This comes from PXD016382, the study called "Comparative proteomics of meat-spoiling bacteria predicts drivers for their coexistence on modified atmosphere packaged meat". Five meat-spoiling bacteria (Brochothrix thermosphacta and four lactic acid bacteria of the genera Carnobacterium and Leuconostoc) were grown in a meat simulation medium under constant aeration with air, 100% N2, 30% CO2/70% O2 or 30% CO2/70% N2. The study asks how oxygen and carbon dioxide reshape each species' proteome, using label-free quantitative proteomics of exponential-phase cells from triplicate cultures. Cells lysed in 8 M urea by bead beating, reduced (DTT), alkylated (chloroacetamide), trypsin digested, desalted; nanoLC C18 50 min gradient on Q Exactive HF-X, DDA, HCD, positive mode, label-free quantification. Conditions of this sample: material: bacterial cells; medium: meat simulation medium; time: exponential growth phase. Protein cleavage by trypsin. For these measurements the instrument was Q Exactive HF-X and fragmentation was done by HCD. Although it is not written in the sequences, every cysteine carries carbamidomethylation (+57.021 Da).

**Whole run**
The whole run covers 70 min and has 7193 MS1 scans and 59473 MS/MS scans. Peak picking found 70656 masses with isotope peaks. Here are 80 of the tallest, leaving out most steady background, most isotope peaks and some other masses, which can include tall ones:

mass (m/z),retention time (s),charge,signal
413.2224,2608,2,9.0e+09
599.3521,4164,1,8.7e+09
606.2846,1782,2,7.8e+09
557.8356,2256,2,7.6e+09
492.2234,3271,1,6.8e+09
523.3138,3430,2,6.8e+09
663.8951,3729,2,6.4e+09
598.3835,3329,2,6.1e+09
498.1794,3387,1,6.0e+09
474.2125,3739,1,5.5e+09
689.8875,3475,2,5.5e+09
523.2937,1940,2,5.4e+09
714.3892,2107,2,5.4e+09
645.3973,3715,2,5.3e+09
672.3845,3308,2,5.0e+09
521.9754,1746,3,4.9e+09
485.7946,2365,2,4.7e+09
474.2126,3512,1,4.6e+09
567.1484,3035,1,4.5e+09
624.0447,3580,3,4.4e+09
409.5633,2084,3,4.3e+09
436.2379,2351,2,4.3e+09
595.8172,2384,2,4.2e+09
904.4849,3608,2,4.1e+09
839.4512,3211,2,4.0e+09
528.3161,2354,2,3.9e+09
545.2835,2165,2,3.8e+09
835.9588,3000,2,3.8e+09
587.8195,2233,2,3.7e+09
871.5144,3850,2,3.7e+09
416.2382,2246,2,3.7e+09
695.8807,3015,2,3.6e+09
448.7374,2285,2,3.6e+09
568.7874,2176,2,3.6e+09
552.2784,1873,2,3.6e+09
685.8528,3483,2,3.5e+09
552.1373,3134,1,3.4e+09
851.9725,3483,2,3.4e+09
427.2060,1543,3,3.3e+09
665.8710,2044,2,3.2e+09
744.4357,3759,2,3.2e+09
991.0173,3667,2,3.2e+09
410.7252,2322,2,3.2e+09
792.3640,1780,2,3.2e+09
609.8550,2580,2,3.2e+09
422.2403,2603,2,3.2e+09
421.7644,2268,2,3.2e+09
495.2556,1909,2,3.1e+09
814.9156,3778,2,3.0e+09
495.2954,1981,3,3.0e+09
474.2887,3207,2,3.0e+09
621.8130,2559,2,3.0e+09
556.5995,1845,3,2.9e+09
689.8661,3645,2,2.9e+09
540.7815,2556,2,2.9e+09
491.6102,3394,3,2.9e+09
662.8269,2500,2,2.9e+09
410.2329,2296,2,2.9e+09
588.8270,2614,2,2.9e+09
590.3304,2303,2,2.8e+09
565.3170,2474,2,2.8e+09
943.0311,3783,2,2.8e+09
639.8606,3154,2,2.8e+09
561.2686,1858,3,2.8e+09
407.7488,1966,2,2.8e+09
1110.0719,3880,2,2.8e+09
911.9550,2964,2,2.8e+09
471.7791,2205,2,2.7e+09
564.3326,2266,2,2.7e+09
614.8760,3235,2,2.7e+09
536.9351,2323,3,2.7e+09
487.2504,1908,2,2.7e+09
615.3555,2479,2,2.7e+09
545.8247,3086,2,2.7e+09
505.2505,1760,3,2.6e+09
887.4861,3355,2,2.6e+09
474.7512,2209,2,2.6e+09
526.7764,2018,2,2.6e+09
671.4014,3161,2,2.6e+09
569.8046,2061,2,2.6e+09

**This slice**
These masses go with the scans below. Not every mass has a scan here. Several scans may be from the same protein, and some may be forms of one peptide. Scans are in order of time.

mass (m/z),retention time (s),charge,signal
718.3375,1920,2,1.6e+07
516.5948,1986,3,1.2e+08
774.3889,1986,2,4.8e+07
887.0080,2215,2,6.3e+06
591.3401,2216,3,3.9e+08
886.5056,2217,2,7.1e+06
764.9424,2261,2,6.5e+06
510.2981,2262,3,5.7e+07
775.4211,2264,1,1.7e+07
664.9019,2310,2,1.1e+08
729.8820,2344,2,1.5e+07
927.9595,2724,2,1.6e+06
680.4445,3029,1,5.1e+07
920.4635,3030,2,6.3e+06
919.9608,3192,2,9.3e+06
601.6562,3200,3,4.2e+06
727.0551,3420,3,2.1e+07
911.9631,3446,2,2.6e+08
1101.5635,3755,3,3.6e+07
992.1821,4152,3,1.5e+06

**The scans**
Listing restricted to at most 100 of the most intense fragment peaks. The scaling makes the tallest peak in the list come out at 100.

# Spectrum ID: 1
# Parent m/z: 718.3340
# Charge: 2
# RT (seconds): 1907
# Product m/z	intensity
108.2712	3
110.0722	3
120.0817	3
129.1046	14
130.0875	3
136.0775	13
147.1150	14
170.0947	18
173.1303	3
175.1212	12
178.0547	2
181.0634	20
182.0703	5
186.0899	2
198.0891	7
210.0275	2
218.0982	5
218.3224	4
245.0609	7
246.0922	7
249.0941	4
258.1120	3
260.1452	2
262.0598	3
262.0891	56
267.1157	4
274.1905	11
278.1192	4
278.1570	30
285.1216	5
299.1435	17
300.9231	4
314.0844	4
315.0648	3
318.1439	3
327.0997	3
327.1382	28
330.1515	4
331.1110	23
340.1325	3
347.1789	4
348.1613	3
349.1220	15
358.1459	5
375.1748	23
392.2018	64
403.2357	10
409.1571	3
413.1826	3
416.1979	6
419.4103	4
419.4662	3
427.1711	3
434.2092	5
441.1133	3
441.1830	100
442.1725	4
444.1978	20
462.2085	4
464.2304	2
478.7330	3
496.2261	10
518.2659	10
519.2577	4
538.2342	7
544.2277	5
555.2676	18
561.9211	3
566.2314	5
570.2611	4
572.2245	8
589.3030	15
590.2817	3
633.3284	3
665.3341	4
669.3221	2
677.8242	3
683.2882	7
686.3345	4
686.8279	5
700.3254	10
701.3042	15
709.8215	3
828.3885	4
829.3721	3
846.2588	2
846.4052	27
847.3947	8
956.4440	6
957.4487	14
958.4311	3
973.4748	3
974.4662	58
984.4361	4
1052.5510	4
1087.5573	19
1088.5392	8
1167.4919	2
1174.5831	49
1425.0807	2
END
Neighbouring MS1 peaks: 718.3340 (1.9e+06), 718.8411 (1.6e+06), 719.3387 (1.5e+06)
Peaks accounted for: {"175.1212": "y1", "198.0891": "b2-CH4SO", "245.0609": "b2-NH3", "262.0891": "b2", "274.1905": "y2", "285.1216": "b3-CH4SO", "330.1515": "internal-M[+15.9949]SI-H2O", "331.1110": "b3-H2O", "348.1613": "internal-M[+15.9949]SI", "349.1220": "b3", "403.2357": "y3", "434.2092": "a4", "444.1978": "b4-H2O", "462.2085": "b4", "478.7330": "y8-H2O^2+", "518.2659": "y4", "589.3030": "y5", "686.3345": "precursor-CH4SO^2+", "701.3042": "b6-H2O", "709.8215": "precursor-NH3^2+", "828.3885": "y7-H2O", "829.3721": "y7-NH3", "846.4052": "y7", "957.4487": "y8-NH3", "974.4662": "y8", "1087.5573": "y9", "1174.5831": "y10"}
First choice: NM[+15.9949]SIQEQADEVR (confidence 90%)

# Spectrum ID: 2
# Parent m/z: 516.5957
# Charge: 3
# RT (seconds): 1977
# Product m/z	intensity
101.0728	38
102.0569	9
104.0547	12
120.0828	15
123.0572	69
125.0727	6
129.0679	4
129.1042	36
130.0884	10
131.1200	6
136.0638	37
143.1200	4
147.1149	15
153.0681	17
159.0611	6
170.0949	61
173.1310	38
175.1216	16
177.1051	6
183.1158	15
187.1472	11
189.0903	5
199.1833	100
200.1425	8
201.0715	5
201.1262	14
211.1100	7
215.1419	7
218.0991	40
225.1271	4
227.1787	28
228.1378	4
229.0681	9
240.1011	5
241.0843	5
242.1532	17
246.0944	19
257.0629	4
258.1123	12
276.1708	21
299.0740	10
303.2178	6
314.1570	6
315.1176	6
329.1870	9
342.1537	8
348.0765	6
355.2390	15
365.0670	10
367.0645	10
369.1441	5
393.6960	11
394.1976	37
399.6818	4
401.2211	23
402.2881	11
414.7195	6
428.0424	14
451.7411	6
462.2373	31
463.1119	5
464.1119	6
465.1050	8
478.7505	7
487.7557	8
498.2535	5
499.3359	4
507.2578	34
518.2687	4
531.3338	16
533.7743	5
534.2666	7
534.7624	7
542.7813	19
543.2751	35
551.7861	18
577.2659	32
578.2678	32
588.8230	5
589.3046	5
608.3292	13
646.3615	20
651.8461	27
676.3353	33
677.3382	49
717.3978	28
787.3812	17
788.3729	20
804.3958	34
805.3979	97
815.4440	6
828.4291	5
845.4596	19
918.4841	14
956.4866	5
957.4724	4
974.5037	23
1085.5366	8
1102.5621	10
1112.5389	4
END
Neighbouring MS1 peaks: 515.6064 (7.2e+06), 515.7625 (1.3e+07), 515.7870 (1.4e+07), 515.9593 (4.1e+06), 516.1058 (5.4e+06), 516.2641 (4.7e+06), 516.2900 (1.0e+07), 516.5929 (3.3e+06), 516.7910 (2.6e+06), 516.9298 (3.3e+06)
Peaks accounted for: {"101.0728": "Imm-Q", "102.0569": "Imm-E", "104.0547": "Imm-M", "129.1042": "y1-H2O", "130.0884": "y1-NH3", "147.1149": "y1", "218.0991": "a2", "229.0681": "b2-NH3", "246.0944": "b2", "303.2178": "y2", "315.1176": "b3-H2O", "329.1870": "internal-SIQ", "402.2881": "y3", "414.7195": "y7-NH3^2+", "478.7505": "y8-H2O^2+", "487.7557": "y8^2+", "531.3338": "y4", "542.7813": "y9-H2O^2+", "543.2751": "y9-NH3^2+", "551.7861": "y9^2+", "608.3292": "y10^2+", "646.3615": "y5", "651.8461": "y11^2+", "717.3978": "y6", "828.4291": "y7-NH3", "845.4596": "y7", "956.4866": "y8-H2O", "957.4724": "y8-NH3", "974.5037": "y8", "1085.5366": "y9-NH3", "1102.5621": "y9"}
First choice: NMSIQEQADEVRK (confidence 99%)
Another precursor seems to contribute: IIQVDGETR, charge 2, m/z 515.79; its peaks: y1 175.1216, b2 227.1787, y2 276.1708, b3 355.2390, y4 462.2373, y5 577.2659, y6 676.3353, y7 804.3958

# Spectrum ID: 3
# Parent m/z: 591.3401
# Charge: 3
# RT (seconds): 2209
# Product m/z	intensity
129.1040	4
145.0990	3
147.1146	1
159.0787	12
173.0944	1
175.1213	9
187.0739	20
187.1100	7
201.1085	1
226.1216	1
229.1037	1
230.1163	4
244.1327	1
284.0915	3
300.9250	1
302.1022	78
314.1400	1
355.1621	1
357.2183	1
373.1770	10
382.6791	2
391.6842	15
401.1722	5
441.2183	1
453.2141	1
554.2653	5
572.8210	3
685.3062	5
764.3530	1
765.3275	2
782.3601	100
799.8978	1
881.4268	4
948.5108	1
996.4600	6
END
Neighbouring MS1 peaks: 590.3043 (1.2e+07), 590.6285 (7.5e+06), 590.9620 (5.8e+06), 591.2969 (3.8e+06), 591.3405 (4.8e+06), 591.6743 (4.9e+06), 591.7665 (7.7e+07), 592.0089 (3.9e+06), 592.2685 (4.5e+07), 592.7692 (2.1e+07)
Peaks accounted for: {"129.1040": "y1-H2O", "147.1146": "y1", "226.1216": "b2-H2O", "244.1327": "b2", "357.2183": "b3", "572.8210": "y11^2+", "948.5108": "y9"}
First choice: DKLVTAPVGTSLKDAEK (confidence 90%)
Another precursor seems to contribute: DADVPMTYDR, charge 2, m/z 591.77; its peaks: y1 175.1213, b2 187.0739, b3 302.1022, b4 401.1722, y3 453.2141, y4 554.2653, y5 685.3062, y6 782.3601, y7 881.4268, y8 996.4600

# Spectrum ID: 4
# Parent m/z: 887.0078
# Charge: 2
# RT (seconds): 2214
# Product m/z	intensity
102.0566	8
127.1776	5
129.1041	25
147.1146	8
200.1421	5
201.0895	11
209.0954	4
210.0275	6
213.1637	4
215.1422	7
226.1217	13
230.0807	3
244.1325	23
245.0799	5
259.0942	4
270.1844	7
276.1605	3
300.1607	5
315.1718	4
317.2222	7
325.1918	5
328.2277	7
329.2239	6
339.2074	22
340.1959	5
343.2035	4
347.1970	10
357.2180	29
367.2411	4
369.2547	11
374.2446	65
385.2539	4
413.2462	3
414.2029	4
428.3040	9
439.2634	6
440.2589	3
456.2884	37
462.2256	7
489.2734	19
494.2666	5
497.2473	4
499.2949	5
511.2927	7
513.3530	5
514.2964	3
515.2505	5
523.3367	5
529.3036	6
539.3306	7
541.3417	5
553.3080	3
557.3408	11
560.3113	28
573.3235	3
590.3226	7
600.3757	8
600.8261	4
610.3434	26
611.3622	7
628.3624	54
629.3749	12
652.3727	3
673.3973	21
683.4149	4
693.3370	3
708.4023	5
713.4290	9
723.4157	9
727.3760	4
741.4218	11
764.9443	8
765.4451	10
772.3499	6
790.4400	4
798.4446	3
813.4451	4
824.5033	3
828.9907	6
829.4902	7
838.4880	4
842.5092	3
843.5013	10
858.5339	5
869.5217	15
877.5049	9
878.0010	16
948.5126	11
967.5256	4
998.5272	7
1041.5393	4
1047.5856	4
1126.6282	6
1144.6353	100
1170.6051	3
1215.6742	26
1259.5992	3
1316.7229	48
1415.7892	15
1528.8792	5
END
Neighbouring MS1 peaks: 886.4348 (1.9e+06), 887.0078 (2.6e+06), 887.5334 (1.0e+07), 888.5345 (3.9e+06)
Peaks accounted for: {"102.0566": "Imm-E", "129.1041": "y1-H2O", "147.1146": "y1", "201.0895": "internal-AE", "213.1637": "internal-LV", "226.1217": "b2-H2O", "244.1325": "b2", "276.1605": "y2", "315.1718": "internal-KDA", "325.1918": "internal-APVG", "329.2239": "a3", "339.2074": "b3-H2O", "347.1970": "y3", "357.2180": "b3", "439.2634": "b4-NH3", "456.2884": "b4", "462.2256": "y4", "539.3306": "b5-H2O", "557.3408": "b5", "590.3226": "y5", "708.4023": "y14^2+", "764.9443": "y15^2+", "765.4451": "y15^2+ 13C", "790.4400": "y7", "813.4451": "b16^2+", "824.5033": "b8", "828.9907": "y16^2+", "829.4902": "y16^2+ 13C", "877.5049": "precursor-H2O^2+", "878.0010": "precursor-H2O^2+ 13C", "948.5126": "y9", "1047.5856": "y10", "1126.6282": "y11-H2O", "1144.6353": "y11", "1215.6742": "y12", "1316.7229": "y13", "1415.7892": "y14", "1528.8792": "y15"}
First choice: DKLVTAPVGTSLKDAEK at M+1 (confidence 99%)

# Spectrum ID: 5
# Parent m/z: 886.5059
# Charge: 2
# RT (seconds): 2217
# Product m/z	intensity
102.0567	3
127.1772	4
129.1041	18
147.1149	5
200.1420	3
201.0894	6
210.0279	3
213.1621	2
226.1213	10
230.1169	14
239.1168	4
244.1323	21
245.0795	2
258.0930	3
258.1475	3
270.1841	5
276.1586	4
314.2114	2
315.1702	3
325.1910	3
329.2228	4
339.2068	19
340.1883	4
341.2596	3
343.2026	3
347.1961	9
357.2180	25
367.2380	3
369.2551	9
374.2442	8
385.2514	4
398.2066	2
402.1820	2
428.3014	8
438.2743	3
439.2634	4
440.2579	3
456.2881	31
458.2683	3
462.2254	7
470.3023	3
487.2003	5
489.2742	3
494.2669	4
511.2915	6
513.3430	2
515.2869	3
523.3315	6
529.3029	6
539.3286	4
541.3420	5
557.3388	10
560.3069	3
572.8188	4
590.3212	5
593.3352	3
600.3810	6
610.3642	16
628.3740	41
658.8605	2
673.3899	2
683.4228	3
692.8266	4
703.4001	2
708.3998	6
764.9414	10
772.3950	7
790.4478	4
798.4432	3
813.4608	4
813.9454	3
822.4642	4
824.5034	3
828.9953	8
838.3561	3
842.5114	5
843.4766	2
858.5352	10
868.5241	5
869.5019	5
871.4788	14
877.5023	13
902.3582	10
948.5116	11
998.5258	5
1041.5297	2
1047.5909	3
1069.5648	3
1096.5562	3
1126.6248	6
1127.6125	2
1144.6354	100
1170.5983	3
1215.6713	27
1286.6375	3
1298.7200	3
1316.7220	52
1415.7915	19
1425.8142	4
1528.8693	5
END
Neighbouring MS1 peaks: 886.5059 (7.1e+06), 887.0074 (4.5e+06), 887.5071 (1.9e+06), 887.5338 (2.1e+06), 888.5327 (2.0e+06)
Same neutral mass as scan 3, in a different charge state and at about the same time. The peaks in common include that scan's b2, b3, y1, y9 and y11^2+.
Peaks accounted for: {"102.0567": "Imm-E", "129.1041": "y1-H2O", "147.1149": "y1", "201.0894": "internal-AE", "213.1621": "internal-LV", "226.1213": "b2-H2O", "244.1323": "b2", "258.1475": "y2-H2O", "276.1586": "y2", "314.2114": "internal-LVT", "315.1702": "internal-KDA", "325.1910": "internal-APVG", "329.2228": "a3", "339.2068": "b3-H2O", "340.1883": "b3-NH3", "341.2596": "internal-KLV", "347.1961": "y3", "357.2180": "b3", "385.2514": "internal-LVTA", "438.2743": "b4-H2O", "439.2634": "b4-NH3", "456.2881": "b4", "462.2254": "y4", "515.2869": "y10-H2O^2+", "539.3286": "b5-H2O", "557.3388": "b5", "572.8188": "y11^2+", "590.3212": "y5", "600.3810": "a6", "610.3642": "b6-H2O", "628.3740": "b6", "658.8605": "y13^2+", "708.3998": "y14^2+", "764.9414": "y15^2+", "790.4478": "y7", "824.5034": "b8", "828.9953": "y16^2+", "877.5023": "precursor-H2O^2+", "948.5116": "y9", "1047.5909": "y10", "1126.6248": "y11-H2O", "1127.6125": "y11-NH3", "1144.6354": "y11", "1215.6713": "y12", "1298.7200": "y13-H2O", "1316.7220": "y13", "1415.7915": "y14", "1425.8142": "b14", "1528.8693": "y15"}
First choice: DKLVTAPVGTSLKDAEK (confidence 99%)

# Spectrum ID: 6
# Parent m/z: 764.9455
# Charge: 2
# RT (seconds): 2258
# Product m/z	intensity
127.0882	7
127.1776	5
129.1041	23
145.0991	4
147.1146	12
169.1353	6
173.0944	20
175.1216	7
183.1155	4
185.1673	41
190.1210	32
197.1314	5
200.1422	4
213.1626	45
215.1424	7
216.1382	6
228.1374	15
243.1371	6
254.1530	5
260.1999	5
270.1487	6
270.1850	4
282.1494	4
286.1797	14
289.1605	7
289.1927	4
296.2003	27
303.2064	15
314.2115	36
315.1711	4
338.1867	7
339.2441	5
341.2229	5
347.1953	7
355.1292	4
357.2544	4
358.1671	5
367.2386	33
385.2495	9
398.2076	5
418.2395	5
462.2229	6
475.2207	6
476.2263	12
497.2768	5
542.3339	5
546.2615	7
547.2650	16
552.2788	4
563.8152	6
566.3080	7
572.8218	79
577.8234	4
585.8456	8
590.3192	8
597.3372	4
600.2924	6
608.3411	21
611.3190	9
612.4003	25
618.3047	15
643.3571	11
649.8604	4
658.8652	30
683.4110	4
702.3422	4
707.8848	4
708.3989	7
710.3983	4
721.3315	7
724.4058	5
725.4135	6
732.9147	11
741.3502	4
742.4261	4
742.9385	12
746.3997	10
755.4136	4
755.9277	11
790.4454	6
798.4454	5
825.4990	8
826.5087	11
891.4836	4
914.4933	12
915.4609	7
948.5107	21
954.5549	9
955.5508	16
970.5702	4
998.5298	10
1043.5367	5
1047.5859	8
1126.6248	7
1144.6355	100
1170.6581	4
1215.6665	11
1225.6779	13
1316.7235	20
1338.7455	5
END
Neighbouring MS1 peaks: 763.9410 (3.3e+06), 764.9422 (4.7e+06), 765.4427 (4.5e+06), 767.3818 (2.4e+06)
Relative to scan 5, this peptide measures about 243.12 Da lighter. Shared peaks include scan 5's y9, y10, y11, y11^2+, y12, y13, y13^2+ and y14^2+. Moved by the same mass: scan 5's b4 to 213.1626 (b2 here), b5 to 314.2115 (b3 here), b6 to 385.2495 (b4 here).
Peaks accounted for: {"129.1041": "y1-H2O", "145.0991": "internal-TA-CO", "147.1146": "y1", "169.1353": "internal-PV-CO", "173.0944": "internal-TA", "185.1673": "a2", "197.1314": "internal-PV", "213.1626": "b2", "254.1530": "internal-PVG", "270.1487": "internal-TAP", "296.2003": "b3-H2O", "314.2115": "b3", "315.1711": "internal-KDA", "347.1953": "y3", "357.2544": "a4", "367.2386": "b4-H2O", "385.2495": "b4", "462.2229": "y4", "563.8152": "y11-H2O^2+", "572.8218": "y11^2+", "590.3192": "y5", "608.3411": "y12^2+", "649.8604": "y13-H2O^2+", "658.8652": "y13^2+", "708.3989": "y14^2+", "790.4454": "y7", "891.4836": "y8", "948.5107": "y9", "1047.5859": "y10", "1126.6248": "y11-H2O", "1144.6355": "y11", "1215.6665": "y12", "1316.7235": "y13"}
First choice: LVTAPVGTSLKDAEK (confidence 99%)
Another precursor seems to contribute: LEDSKENVPLINR, charge 2, m/z 763.92; its peaks: y1 175.1216, b2 243.1371, b3 358.1671, b6 702.3422, y7 825.4990, y8 954.5549

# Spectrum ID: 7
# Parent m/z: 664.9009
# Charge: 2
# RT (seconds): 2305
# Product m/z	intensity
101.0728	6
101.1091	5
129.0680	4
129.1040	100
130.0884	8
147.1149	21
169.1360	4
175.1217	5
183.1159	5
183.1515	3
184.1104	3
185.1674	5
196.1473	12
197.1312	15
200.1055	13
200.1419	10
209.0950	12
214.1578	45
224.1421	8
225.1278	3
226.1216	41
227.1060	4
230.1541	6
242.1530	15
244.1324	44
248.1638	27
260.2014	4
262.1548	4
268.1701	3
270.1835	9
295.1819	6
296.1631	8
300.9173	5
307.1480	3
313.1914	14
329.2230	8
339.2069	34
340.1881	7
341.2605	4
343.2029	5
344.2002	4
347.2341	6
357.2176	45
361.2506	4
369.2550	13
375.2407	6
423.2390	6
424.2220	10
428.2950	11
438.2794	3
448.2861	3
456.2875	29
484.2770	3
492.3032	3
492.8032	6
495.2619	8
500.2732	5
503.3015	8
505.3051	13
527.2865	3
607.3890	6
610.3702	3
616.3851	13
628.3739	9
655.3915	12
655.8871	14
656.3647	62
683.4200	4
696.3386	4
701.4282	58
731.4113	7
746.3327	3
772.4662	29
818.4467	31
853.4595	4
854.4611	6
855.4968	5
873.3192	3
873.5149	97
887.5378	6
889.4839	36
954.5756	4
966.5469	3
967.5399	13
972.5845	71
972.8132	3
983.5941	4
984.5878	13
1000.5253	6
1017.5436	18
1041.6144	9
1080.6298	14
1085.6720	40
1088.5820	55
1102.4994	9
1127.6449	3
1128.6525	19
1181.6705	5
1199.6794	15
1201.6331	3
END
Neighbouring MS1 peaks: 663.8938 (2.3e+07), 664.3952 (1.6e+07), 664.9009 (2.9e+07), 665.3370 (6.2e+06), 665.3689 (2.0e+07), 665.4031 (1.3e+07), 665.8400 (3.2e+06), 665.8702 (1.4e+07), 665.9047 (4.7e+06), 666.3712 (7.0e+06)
Relative to scan 5, this peptide measures about 443.21 Da lighter. The peaks in common include scan 5's b2, b3, b4, b6 and y1. Shifted by that mass: scan 5's y7 to 347.2341 (y3 here), y9 to 505.3051 (y5 here), y11 to 701.4282 (y7 here), y12 to 772.4662 (y8 here), y13 to 873.5149 (y9 here).
Peaks accounted for: {"101.1091": "Imm-K", "129.1040": "y1-H2O", "130.0884": "y1-NH3", "147.1149": "y1", "169.1360": "internal-PV-CO", "197.1312": "internal-PV", "226.1216": "b2-H2O", "227.1060": "b2-NH3", "244.1324": "b2", "260.2014": "y2", "268.1701": "internal-APV", "329.2230": "a3", "339.2069": "b3-H2O", "340.1881": "b3-NH3", "341.2605": "internal-KLV", "347.2341": "y3", "357.2176": "b3", "428.2950": "a4", "438.2794": "b4-H2O", "448.2861": "y4", "456.2875": "b4", "505.3051": "y5", "607.3890": "y12^2+", "628.3739": "b6", "683.4200": "y7-H2O", "701.4282": "y7", "772.4662": "y8", "855.4968": "y9-H2O", "873.5149": "y9", "954.5756": "y10-H2O", "972.5845": "y10", "1085.6720": "y11"}
First choice: DKLVTAPVGTSLK (confidence 99%)
Another precursor seems to contribute: QIAQASDIQLSR, charge 2, m/z 665.37; its peaks: y1 175.1217, b2 242.1530, y2 262.1548, b3 313.1914, y3 375.2407, y4 503.3015, y5 616.3851, y6 731.4113, y7 818.4467, y8 889.4839, y9 1017.5436, y10 1088.5820

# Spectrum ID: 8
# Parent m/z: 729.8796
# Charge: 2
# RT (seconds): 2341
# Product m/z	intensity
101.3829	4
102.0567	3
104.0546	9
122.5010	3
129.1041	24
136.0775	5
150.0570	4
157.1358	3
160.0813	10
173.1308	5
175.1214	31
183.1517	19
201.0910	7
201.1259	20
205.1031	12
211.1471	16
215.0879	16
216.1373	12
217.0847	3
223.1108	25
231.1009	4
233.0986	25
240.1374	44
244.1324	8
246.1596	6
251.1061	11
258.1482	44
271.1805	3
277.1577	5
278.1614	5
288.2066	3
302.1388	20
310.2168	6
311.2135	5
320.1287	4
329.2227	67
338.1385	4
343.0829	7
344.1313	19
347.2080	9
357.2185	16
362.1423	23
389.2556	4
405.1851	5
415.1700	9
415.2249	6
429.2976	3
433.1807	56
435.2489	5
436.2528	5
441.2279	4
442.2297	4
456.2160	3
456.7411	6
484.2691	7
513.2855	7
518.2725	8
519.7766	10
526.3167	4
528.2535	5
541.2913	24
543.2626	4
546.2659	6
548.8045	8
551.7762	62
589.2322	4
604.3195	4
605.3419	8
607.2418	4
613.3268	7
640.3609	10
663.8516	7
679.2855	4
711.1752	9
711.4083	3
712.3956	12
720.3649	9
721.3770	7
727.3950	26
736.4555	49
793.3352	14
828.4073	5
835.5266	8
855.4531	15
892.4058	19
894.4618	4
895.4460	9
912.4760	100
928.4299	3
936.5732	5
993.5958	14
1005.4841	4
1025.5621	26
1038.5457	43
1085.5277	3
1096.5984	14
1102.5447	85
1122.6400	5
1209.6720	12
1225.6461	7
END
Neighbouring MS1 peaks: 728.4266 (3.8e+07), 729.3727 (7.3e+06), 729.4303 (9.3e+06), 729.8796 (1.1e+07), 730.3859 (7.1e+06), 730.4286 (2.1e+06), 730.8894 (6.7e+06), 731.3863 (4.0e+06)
Peaks accounted for: {"104.0546": "Imm-M", "173.1308": "a2", "175.1214": "y1", "201.1259": "b2", "240.1374": "b3-H2O", "244.1324": "internal-SGV", "258.1482": "b3", "310.2168": "internal-VPI", "329.2227": "a4", "357.2185": "b4", "519.7766": "y9-CH4SO^2+", "543.2626": "y9-NH3^2+", "551.7762": "y9^2+", "679.2855": "y5", "793.3352": "y6", "828.4073": "y7-CH4SO", "892.4058": "y7", "1005.4841": "y8", "1038.5457": "y9-CH4SO", "1085.5277": "y9-NH3", "1102.5447": "y9"}
First choice: ISGVPIVNNM[+15.9949]QDR (confidence 99%)

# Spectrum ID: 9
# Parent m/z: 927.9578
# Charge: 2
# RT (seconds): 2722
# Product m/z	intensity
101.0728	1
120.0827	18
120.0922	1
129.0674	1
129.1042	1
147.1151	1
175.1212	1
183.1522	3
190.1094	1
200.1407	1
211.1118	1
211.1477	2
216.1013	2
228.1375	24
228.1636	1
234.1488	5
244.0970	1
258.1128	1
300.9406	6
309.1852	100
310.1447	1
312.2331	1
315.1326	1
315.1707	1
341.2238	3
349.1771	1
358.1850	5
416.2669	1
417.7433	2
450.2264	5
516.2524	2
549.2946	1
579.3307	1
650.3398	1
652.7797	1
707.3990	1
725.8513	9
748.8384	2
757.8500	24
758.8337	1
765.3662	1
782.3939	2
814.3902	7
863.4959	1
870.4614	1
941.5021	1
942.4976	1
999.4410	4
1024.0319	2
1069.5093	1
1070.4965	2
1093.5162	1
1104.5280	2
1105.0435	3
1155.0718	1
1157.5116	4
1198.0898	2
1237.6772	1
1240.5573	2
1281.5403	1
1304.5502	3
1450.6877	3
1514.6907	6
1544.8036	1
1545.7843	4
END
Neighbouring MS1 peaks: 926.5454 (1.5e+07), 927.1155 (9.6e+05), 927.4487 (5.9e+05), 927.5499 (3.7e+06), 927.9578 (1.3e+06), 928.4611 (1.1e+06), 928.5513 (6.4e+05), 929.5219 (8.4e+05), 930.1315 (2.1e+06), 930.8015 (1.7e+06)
Peaks accounted for: {"129.1042": "y1-H2O", "147.1151": "y1", "200.1407": "a2", "211.1118": "b2-NH3", "228.1375": "b2", "234.1488": "y2", "341.2238": "b3", "349.1771": "y3", "358.1850": "internal-PLM[+15.9949]", "450.2264": "y4", "516.2524": "internal-PLM[+15.9949]SA", "549.2946": "y5", "650.3398": "y6", "652.7797": "y12^2+", "725.8513": "y14-CH4SO^2+", "748.8384": "y14-H2O^2+", "757.8500": "y14^2+", "765.3662": "y7", "782.3939": "y15-CH4SO^2+", "814.3902": "y15^2+", "999.4410": "y9", "1070.4965": "y10", "1093.5162": "y11-CH4SO", "1157.5116": "y11", "1240.5573": "y12-CH4SO", "1304.5502": "y12", "1450.6877": "y14-CH4SO", "1514.6907": "y14"}
First choice: LNIPLM[+15.9949]SASM[+15.9949]DTVTDSK (confidence 99%)
Another precursor seems to contribute: GAADASVAYSSDKLEENEAYQYAAVR, charge 3, m/z 926.78; its peaks: b2 129.0674, y1 175.1212, b4 315.1326, y4 416.2669, y5 579.3307, y7 870.4614, y8 941.5021

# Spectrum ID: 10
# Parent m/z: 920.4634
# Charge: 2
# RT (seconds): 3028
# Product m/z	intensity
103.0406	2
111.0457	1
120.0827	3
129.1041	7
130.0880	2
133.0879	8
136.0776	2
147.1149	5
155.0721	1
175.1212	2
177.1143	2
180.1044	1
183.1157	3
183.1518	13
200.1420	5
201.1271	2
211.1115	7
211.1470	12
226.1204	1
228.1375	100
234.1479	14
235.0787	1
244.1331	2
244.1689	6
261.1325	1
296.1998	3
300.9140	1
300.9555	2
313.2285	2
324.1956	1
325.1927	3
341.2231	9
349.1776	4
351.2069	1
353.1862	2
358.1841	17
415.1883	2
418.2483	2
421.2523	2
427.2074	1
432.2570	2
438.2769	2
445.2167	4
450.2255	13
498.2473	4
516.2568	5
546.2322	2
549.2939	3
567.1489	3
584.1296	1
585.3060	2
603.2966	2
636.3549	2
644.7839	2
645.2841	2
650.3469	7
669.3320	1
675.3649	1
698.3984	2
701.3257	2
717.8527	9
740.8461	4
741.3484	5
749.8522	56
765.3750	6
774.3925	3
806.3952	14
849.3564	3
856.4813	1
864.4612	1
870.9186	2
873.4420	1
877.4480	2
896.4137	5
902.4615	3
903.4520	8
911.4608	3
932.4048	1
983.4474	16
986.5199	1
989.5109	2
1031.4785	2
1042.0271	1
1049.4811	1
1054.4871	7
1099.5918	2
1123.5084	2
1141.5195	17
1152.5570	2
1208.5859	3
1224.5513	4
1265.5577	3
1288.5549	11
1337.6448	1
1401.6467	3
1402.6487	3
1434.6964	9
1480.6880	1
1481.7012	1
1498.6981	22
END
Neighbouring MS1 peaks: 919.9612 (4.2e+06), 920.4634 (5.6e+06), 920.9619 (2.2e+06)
Peaks accounted for: {"129.1041": "y1-H2O", "130.0880": "y1-NH3", "147.1149": "y1", "183.1157": "internal-TV-H2O", "183.1518": "internal-IP-CO", "200.1420": "a2", "201.1271": "internal-TV", "211.1115": "b2-NH3", "211.1470": "internal-IP", "228.1375": "b2", "234.1479": "y2", "235.0787": "internal-M[+15.9949]S", "261.1325": "internal-LM[+15.9949]", "313.2285": "a3", "324.1956": "b3-NH3", "325.1927": "internal-NIP", "341.2231": "b3", "349.1776": "y3", "358.1841": "internal-PLM[+15.9949]", "421.2523": "b4-NH3", "438.2769": "b4", "445.2167": "internal-PLM[+15.9949]S", "450.2255": "y4", "516.2568": "internal-PLM[+15.9949]SA", "549.2939": "y5", "644.7839": "y12^2+", "645.2841": "y12^2+ 13C", "650.3469": "y6", "698.3984": "b6", "701.3257": "y13^2+", "717.8527": "y14-CH4SO^2+", "740.8461": "y14-H2O^2+", "741.3484": "y14-H2O^2+ 13C", "749.8522": "y14^2+", "765.3750": "y7", "774.3925": "y15-CH4SO^2+", "806.3952": "y15^2+", "896.4137": "y8", "983.4474": "y9", "1054.4871": "y10", "1123.5084": "y11-H2O", "1141.5195": "y11", "1224.5513": "y12-CH4SO", "1288.5549": "y12", "1337.6448": "y13-CH4SO", "1401.6467": "y13", "1402.6487": "y13 13C", "1434.6964": "y14-CH4SO", "1480.6880": "y14-H2O", "1481.7012": "y14-H2O 13C", "1498.6981": "y14"}
First choice: LNIPLM[+15.9949]SASMDTVTDSK at M+1 (confidence 99%)

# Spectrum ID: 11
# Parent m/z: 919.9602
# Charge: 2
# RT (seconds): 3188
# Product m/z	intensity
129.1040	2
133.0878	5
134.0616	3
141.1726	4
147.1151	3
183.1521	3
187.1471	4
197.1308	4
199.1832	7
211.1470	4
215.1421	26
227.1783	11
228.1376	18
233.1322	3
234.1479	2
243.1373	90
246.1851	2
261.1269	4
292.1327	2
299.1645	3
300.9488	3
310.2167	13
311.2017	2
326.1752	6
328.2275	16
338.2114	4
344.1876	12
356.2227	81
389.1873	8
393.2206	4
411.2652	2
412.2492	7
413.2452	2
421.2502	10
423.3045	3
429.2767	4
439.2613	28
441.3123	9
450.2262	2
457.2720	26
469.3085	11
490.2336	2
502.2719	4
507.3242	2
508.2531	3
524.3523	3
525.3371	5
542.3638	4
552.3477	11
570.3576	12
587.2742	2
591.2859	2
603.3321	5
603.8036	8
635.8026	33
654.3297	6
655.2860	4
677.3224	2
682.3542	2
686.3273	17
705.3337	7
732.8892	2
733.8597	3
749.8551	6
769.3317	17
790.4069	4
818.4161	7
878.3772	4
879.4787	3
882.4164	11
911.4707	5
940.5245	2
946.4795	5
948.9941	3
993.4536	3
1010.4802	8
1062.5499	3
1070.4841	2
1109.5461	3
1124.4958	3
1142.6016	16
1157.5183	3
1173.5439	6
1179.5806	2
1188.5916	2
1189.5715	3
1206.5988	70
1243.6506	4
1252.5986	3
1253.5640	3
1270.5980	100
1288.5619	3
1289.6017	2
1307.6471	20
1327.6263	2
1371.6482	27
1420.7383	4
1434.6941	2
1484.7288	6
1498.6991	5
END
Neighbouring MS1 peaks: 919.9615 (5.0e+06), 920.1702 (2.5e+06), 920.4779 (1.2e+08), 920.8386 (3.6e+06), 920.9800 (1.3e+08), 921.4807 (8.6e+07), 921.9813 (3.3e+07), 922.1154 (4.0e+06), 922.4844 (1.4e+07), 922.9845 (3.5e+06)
Against scan 9, this peptide measures about 16.00 Da lighter. Recurring here: that scan's b2, y1, y2, y4, y10 and y11. Shifted by that mass, divided by the ion's charge: that scan's y12 to 1288.5619, y14 to 1498.6991, y14^2+ to 749.8551.
Peaks accounted for: {"129.1040": "y1-H2O", "147.1151": "y1", "228.1376": "b2", "234.1479": "y2", "421.2502": "b4-NH3", "450.2262": "y4", "749.8551": "y14^2+", "1070.4841": "y10", "1157.5183": "y11", "1189.5715": "b11", "1288.5619": "y12", "1434.6941": "y14-CH4SO", "1498.6991": "y14"}
First choice: LNIPLMSASM[+15.9949]DTVTDSK (confidence 85%) or LNIPLM[+15.9949]SASMDTVTDSK (confidence 5%)
Another precursor seems to contribute: IELLTPYQINM[+15.9949]DM[+15.9949]VK, charge 2, m/z 920.48; its peaks: b2 243.1373, y2 246.1851, b3 356.2227, y3 393.2206, b4 469.3085, y4 508.2531, b5 570.3576, y5 655.2860, y6 769.3317, y7 882.4164, y8 1010.4802, y9 1173.5439, y10 1270.5980, y11 1371.6482, y12 1484.7288

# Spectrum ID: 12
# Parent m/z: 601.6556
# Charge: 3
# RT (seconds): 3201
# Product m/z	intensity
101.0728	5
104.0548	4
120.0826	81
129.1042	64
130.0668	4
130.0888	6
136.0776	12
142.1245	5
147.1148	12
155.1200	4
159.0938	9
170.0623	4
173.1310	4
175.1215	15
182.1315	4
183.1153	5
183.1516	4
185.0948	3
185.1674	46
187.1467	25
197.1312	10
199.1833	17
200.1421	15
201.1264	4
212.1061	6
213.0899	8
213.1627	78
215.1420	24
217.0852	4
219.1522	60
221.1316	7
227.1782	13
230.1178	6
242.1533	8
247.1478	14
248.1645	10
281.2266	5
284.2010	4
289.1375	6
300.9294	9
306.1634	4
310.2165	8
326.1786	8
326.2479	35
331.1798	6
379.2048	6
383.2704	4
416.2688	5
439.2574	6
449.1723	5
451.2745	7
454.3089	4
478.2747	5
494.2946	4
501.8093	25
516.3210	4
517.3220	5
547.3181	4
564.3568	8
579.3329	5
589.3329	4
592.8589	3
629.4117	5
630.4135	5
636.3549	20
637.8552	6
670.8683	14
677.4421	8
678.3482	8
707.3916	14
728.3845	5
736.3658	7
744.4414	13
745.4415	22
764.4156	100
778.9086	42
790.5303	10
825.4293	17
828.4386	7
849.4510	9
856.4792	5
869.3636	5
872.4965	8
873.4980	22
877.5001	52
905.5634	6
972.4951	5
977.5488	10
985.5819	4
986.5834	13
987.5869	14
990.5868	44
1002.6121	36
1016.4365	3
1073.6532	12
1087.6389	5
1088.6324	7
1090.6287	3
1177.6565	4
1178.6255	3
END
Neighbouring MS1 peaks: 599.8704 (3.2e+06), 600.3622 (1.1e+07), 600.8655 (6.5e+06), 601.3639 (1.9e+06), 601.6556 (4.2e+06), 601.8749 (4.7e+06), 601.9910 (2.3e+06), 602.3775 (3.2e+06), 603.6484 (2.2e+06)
Peaks accounted for: {"104.0548": "Imm-M", "120.0826": "Imm-F", "129.1042": "y1-H2O", "130.0888": "y1-NH3", "136.0776": "Imm-Y", "147.1148": "y1", "219.1522": "a2", "247.1478": "b2", "248.1645": "y2", "379.2048": "y3", "478.2747": "y4", "589.3329": "y10^2+", "670.8683": "y11^2+", "728.3845": "y12^2+", "736.3658": "y6", "778.9086": "y13^2+", "828.4386": "y14^2+", "849.4510": "y7", "977.5488": "y8", "1090.6287": "y9", "1177.6565": "y10", "1178.6255": "b10-H2O"}
First choice: FVTDYSIKIEEVMTK (confidence 99%)
Another precursor seems to contribute: IVILGAGYAGLR, charge 2, m/z 601.87; its peaks: y1 175.1215, b2 213.1627, b3 326.2479, y4 416.2688, y5 579.3329, y6 636.3549, y7 707.3916, y8 764.4156, y9 877.5001, y10 990.5868

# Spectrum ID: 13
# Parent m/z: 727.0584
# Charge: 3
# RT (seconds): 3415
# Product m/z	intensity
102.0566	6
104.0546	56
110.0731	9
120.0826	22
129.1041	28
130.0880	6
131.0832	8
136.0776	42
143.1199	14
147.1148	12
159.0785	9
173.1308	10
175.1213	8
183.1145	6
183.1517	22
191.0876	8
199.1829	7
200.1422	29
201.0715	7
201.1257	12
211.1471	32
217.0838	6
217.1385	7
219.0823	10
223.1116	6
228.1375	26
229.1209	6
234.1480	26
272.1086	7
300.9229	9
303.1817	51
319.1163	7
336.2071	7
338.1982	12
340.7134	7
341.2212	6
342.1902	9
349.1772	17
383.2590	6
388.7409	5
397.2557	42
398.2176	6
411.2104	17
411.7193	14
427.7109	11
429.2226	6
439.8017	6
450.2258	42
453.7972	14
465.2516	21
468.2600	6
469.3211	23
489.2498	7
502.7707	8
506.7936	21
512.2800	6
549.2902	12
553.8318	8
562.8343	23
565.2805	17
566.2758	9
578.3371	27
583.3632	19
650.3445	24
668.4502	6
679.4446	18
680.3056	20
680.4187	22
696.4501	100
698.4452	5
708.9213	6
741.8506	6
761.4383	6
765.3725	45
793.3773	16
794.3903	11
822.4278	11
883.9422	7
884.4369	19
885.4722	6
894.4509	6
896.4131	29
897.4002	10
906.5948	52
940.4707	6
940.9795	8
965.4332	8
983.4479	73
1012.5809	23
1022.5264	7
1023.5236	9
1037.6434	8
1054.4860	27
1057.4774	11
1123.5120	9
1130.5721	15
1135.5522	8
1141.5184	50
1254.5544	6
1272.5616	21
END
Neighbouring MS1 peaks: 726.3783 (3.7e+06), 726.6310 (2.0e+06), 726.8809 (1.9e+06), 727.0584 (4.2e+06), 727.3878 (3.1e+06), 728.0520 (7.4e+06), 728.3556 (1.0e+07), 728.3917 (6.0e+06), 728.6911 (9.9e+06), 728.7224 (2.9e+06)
Peaks accounted for: {"104.0546": "Imm-M", "129.1041": "y1-H2O", "130.0880": "y1-NH3", "131.0832": "internal-SA-CO", "147.1148": "y1", "159.0785": "internal-SA", "173.1308": "internal-TV-CO", "183.1145": "internal-TV-H2O", "183.1517": "internal-IP-CO", "191.0876": "internal-MS-CO", "200.1422": "a2", "201.0715": "internal-MS-H2O", "201.1257": "internal-TV", "211.1471": "internal-IP", "217.0838": "internal-DT", "219.0823": "internal-MS", "228.1375": "b2", "234.1480": "y2", "341.2212": "internal-LNI", "342.1902": "internal-PLM", "349.1772": "y3", "388.7409": "b7-NH3^2+", "397.2557": "b7^2+", "429.2226": "internal-PLMS", "450.2258": "y4", "453.7972": "b8^2+", "469.3211": "b4", "549.2902": "y5", "553.8318": "b10-H2O^2+", "562.8343": "b10^2+", "583.3632": "b5", "650.3445": "y6", "668.4502": "a6", "696.4501": "b6", "741.8506": "y14^2+", "765.3725": "y7", "896.4131": "y8", "906.5948": "b8", "965.4332": "y9-H2O", "983.4479": "y9", "1054.4860": "y10", "1123.5120": "y11-H2O", "1141.5184": "y11", "1254.5544": "y12-H2O", "1272.5616": "y12"}
First choice: NLKLNIPLMSASMDTVTDSK at M+1 (confidence 99%)

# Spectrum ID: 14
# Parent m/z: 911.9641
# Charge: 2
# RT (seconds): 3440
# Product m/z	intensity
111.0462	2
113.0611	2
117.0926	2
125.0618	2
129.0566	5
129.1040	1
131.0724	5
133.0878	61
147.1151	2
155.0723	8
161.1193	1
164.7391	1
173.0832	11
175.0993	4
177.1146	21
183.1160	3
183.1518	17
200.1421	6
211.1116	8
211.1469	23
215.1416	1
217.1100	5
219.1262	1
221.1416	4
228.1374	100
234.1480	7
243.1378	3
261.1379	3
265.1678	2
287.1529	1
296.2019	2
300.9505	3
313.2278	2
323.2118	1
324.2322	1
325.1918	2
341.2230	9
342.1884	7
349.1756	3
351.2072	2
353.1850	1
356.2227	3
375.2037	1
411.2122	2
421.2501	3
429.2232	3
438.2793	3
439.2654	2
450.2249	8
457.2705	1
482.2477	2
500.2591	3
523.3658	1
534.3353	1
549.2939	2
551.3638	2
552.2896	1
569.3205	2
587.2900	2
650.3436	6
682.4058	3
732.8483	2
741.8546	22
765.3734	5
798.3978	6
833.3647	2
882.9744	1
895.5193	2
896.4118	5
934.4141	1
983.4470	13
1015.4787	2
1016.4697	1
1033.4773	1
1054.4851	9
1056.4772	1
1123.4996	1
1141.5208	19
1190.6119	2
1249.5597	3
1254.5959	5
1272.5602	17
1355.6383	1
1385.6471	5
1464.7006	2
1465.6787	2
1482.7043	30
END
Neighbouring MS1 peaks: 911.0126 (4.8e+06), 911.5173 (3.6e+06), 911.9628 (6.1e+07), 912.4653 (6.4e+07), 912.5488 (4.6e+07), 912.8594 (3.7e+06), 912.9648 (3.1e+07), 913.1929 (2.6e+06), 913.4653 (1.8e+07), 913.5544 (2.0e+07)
Against scan 11, the neutral mass is about 15.99 Da lighter. Shared peaks include scan 11's b2, y1, y2 and y4. Moved by the same mass, divided by the ion's charge: scan 11's y10 to 1054.4851, y11 to 1141.5208, y12 to 1272.5602, y14 to 1482.7043, y14^2+ to 741.8546.
Peaks accounted for: {"129.1040": "y1-H2O", "147.1151": "y1", "183.1518": "internal-IP-CO", "200.1421": "a2", "211.1116": "b2-NH3", "211.1469": "internal-IP", "228.1374": "b2", "234.1480": "y2", "313.2278": "a3", "323.2118": "b3-H2O", "324.2322": "internal-IPL", "325.1918": "internal-NIP", "341.2230": "b3", "342.1884": "internal-PLM", "349.1756": "y3", "421.2501": "b4-NH3", "429.2232": "internal-PLMS", "438.2793": "b4", "450.2249": "y4", "500.2591": "internal-PLMSA", "523.3658": "a5", "534.3353": "b5-NH3", "549.2939": "y5", "551.3638": "b5", "587.2900": "internal-PLMSAS", "650.3436": "y6", "682.4058": "b6", "732.8483": "y14-H2O^2+", "741.8546": "y14^2+", "765.3734": "y7", "798.3978": "y15^2+", "896.4118": "y8", "983.4470": "y9", "1054.4851": "y10", "1123.4996": "y11-H2O", "1141.5208": "y11", "1272.5602": "y12", "1385.6471": "y13", "1464.7006": "y14-H2O", "1465.6787": "y14-NH3", "1482.7043": "y14"}
First choice: LNIPLMSASMDTVTDSK (confidence 99%)

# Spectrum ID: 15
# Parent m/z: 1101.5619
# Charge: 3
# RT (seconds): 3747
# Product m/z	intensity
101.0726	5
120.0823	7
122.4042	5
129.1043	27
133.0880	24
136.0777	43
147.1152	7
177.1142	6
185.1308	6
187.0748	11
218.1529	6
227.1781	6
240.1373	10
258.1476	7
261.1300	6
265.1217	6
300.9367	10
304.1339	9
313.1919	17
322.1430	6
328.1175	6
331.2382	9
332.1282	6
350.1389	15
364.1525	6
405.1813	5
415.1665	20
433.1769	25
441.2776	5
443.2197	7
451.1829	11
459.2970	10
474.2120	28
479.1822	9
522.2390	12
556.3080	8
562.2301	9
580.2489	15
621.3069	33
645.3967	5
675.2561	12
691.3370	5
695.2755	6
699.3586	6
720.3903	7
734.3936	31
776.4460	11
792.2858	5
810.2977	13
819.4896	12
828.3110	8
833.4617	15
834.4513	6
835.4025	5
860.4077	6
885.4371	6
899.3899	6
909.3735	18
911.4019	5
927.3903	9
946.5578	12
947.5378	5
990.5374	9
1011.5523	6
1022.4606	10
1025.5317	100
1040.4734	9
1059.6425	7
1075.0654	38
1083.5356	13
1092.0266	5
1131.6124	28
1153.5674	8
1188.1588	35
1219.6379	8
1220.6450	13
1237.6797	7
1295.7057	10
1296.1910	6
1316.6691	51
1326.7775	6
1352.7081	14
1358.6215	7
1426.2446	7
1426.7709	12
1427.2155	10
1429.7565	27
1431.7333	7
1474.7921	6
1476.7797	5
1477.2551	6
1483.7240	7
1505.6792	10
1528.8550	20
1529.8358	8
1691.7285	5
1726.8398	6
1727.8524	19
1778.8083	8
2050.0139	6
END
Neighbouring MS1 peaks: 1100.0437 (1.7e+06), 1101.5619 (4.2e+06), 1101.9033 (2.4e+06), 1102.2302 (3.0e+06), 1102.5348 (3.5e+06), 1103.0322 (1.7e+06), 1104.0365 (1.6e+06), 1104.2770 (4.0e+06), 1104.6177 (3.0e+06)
Peaks accounted for: {"101.0726": "Imm-Q", "120.0823": "Imm-F", "129.1043": "y1-H2O", "136.0777": "Imm-Y", "147.1152": "y1", "185.1308": "internal-LA", "187.0748": "b2", "218.1529": "y2", "227.1781": "internal-LL", "265.1217": "internal-YT", "313.1919": "internal-QLA", "322.1430": "a3", "331.2382": "y3", "332.1282": "b3-H2O", "350.1389": "b3", "364.1525": "internal-TFD", "433.1769": "b4-H2O", "441.2776": "internal-DVLL", "443.2197": "internal-DDVL", "451.1829": "b4", "459.2970": "y4", "479.1822": "internal-TFDD", "522.2390": "internal-PAESH", "580.2489": "b5-H2O", "621.3069": "internal-PAESHV", "645.3967": "y6", "695.2755": "b6-H2O", "776.4460": "y7", "810.2977": "b7-H2O", "828.3110": "b7", "833.4617": "y15^2+", "899.3899": "a8", "909.3735": "b8-H2O", "927.3903": "b8", "990.5374": "y9", "1022.4606": "b9-H2O", "1025.5317": "y19^2+", "1040.4734": "b9", "1075.0654": "y20^2+", "1131.6124": "y21^2+", "1153.5674": "b10", "1188.1588": "y22^2+", "1219.6379": "y11", "1220.6450": "y11 13C", "1237.6797": "y23^2+", "1316.6691": "y12", "1352.7081": "y25^2+", "1426.2446": "y26^2+", "1429.7565": "y13", "1476.7797": "y27^2+", "2050.0139": "y19"}
First choice: EGYTFDDVLLVPAESHVLPNDVDMSVQLAK at M+1 (confidence 99%)

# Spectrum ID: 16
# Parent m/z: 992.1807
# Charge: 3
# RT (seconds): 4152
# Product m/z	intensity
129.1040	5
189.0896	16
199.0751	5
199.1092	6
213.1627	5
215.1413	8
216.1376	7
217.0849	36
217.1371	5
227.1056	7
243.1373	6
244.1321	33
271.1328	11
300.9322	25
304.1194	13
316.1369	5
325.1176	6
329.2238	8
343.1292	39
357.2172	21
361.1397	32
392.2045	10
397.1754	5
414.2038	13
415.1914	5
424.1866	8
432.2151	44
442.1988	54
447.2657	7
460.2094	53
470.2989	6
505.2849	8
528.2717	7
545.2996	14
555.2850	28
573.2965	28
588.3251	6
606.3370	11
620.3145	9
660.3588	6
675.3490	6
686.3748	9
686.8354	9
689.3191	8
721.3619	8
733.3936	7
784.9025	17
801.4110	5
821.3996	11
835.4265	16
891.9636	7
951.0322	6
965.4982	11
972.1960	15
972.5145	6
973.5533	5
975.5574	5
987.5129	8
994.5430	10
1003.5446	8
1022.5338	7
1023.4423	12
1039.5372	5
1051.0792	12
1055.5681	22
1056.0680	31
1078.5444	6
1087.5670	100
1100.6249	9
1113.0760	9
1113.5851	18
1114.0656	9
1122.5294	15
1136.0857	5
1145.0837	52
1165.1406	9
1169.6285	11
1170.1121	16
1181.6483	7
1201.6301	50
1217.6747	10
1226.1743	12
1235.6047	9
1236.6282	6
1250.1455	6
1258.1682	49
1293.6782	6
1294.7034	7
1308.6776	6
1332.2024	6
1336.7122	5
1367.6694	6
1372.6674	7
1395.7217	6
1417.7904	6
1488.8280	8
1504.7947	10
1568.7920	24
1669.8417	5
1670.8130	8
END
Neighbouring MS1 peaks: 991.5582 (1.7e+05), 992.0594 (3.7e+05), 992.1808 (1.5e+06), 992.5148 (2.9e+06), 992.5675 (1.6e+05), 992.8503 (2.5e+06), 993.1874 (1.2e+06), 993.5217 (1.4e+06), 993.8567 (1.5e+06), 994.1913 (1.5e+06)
Peaks accounted for: {"189.0896": "a2", "199.0751": "b2-H2O", "199.1092": "internal-TP", "213.1627": "internal-VI", "215.1413": "internal-LT", "217.0849": "b2", "243.1373": "internal-EL", "244.1321": "internal-SGV", "304.1194": "b3", "343.1292": "b4-H2O", "357.2172": "internal-SGVI", "361.1397": "b4", "392.2045": "internal-PFF", "432.2151": "a5", "442.1988": "b5-H2O", "460.2094": "b5", "505.2849": "internal-PFFL", "545.2996": "a6", "555.2850": "b6-H2O", "573.2965": "b6", "606.3370": "internal-PFFLT", "686.3748": "b7", "686.8354": "y12^2+", "784.9025": "y14^2+", "801.4110": "b8", "821.3996": "y7", "835.4265": "y15^2+", "891.9636": "y16^2+", "965.4982": "y17^2+", "1023.4423": "y9", "1055.5681": "y19-CH4SO^2+", "1056.0680": "y19-CH4SO^2+ 13C", "1078.5444": "y19-H2O^2+", "1087.5670": "y19^2+", "1113.0760": "b21^2+", "1113.5851": "b21^2+ 13C", "1122.5294": "y10", "1136.0857": "y20-H2O^2+", "1145.0837": "y20^2+", "1169.6285": "y21-CH4SO^2+", "1201.6301": "y21^2+", "1235.6047": "y11", "1258.1682": "y22^2+", "1308.6776": "y12-CH4SO", "1372.6674": "y12", "1504.7947": "y14-CH4SO", "1568.7920": "y14", "1669.8417": "y15"}
First choice: SESGVIIDPFFLTPVHLVSDAEELM[+15.9949]GR (confidence 99%)

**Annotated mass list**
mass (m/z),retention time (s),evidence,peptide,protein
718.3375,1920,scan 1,NM[+15.9949]SIQEQADEVR,guaB
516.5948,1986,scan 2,NMSIQEQADEVRK,guaB
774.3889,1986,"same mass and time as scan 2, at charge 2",NMSIQEQADEVRK,guaB
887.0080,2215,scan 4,DKLVTAPVGTSLKDAEK at M+1,guaB
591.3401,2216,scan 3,DKLVTAPVGTSLKDAEK,guaB
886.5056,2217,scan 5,DKLVTAPVGTSLKDAEK,guaB
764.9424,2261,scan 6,LVTAPVGTSLKDAEK,guaB
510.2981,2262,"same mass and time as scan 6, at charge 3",LVTAPVGTSLKDAEK,guaB
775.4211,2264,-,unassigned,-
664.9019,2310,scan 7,DKLVTAPVGTSLK,guaB
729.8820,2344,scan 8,ISGVPIVNNM[+15.9949]QDR,guaB
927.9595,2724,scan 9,LNIPLM[+15.9949]SASM[+15.9949]DTVTDSK,guaB
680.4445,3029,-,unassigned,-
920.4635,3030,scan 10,LNIPLM[+15.9949]SASMDTVTDSK at M+1,guaB
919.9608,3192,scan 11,LNIPLMSASM[+15.9949]DTVTDSK (site uncertain),guaB
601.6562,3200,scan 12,FVTDYSIKIEEVMTK,guaB
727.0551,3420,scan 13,NLKLNIPLMSASMDTVTDSK at M+1,guaB
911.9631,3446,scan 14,LNIPLMSASMDTVTDSK,guaB
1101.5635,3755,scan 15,EGYTFDDVLLVPAESHVLPNDVDMSVQLAK at M+1,guaB
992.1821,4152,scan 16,SESGVIIDPFFLTPVHLVSDAEELM[+15.9949]GR,guaB

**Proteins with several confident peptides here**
- Scans 1, 2, 3, 4, 5, 6, 7, 8, 9, 10, 11, 12, 13, 14, 15 and 16: 11 peptides of Inosine-5'-monophosphate dehydrogenase (guaB, A0A2R8A4L3). These scans cover residues 11-60, 77-89, 93-119, 122-134 and 147-178 of its 493 residues.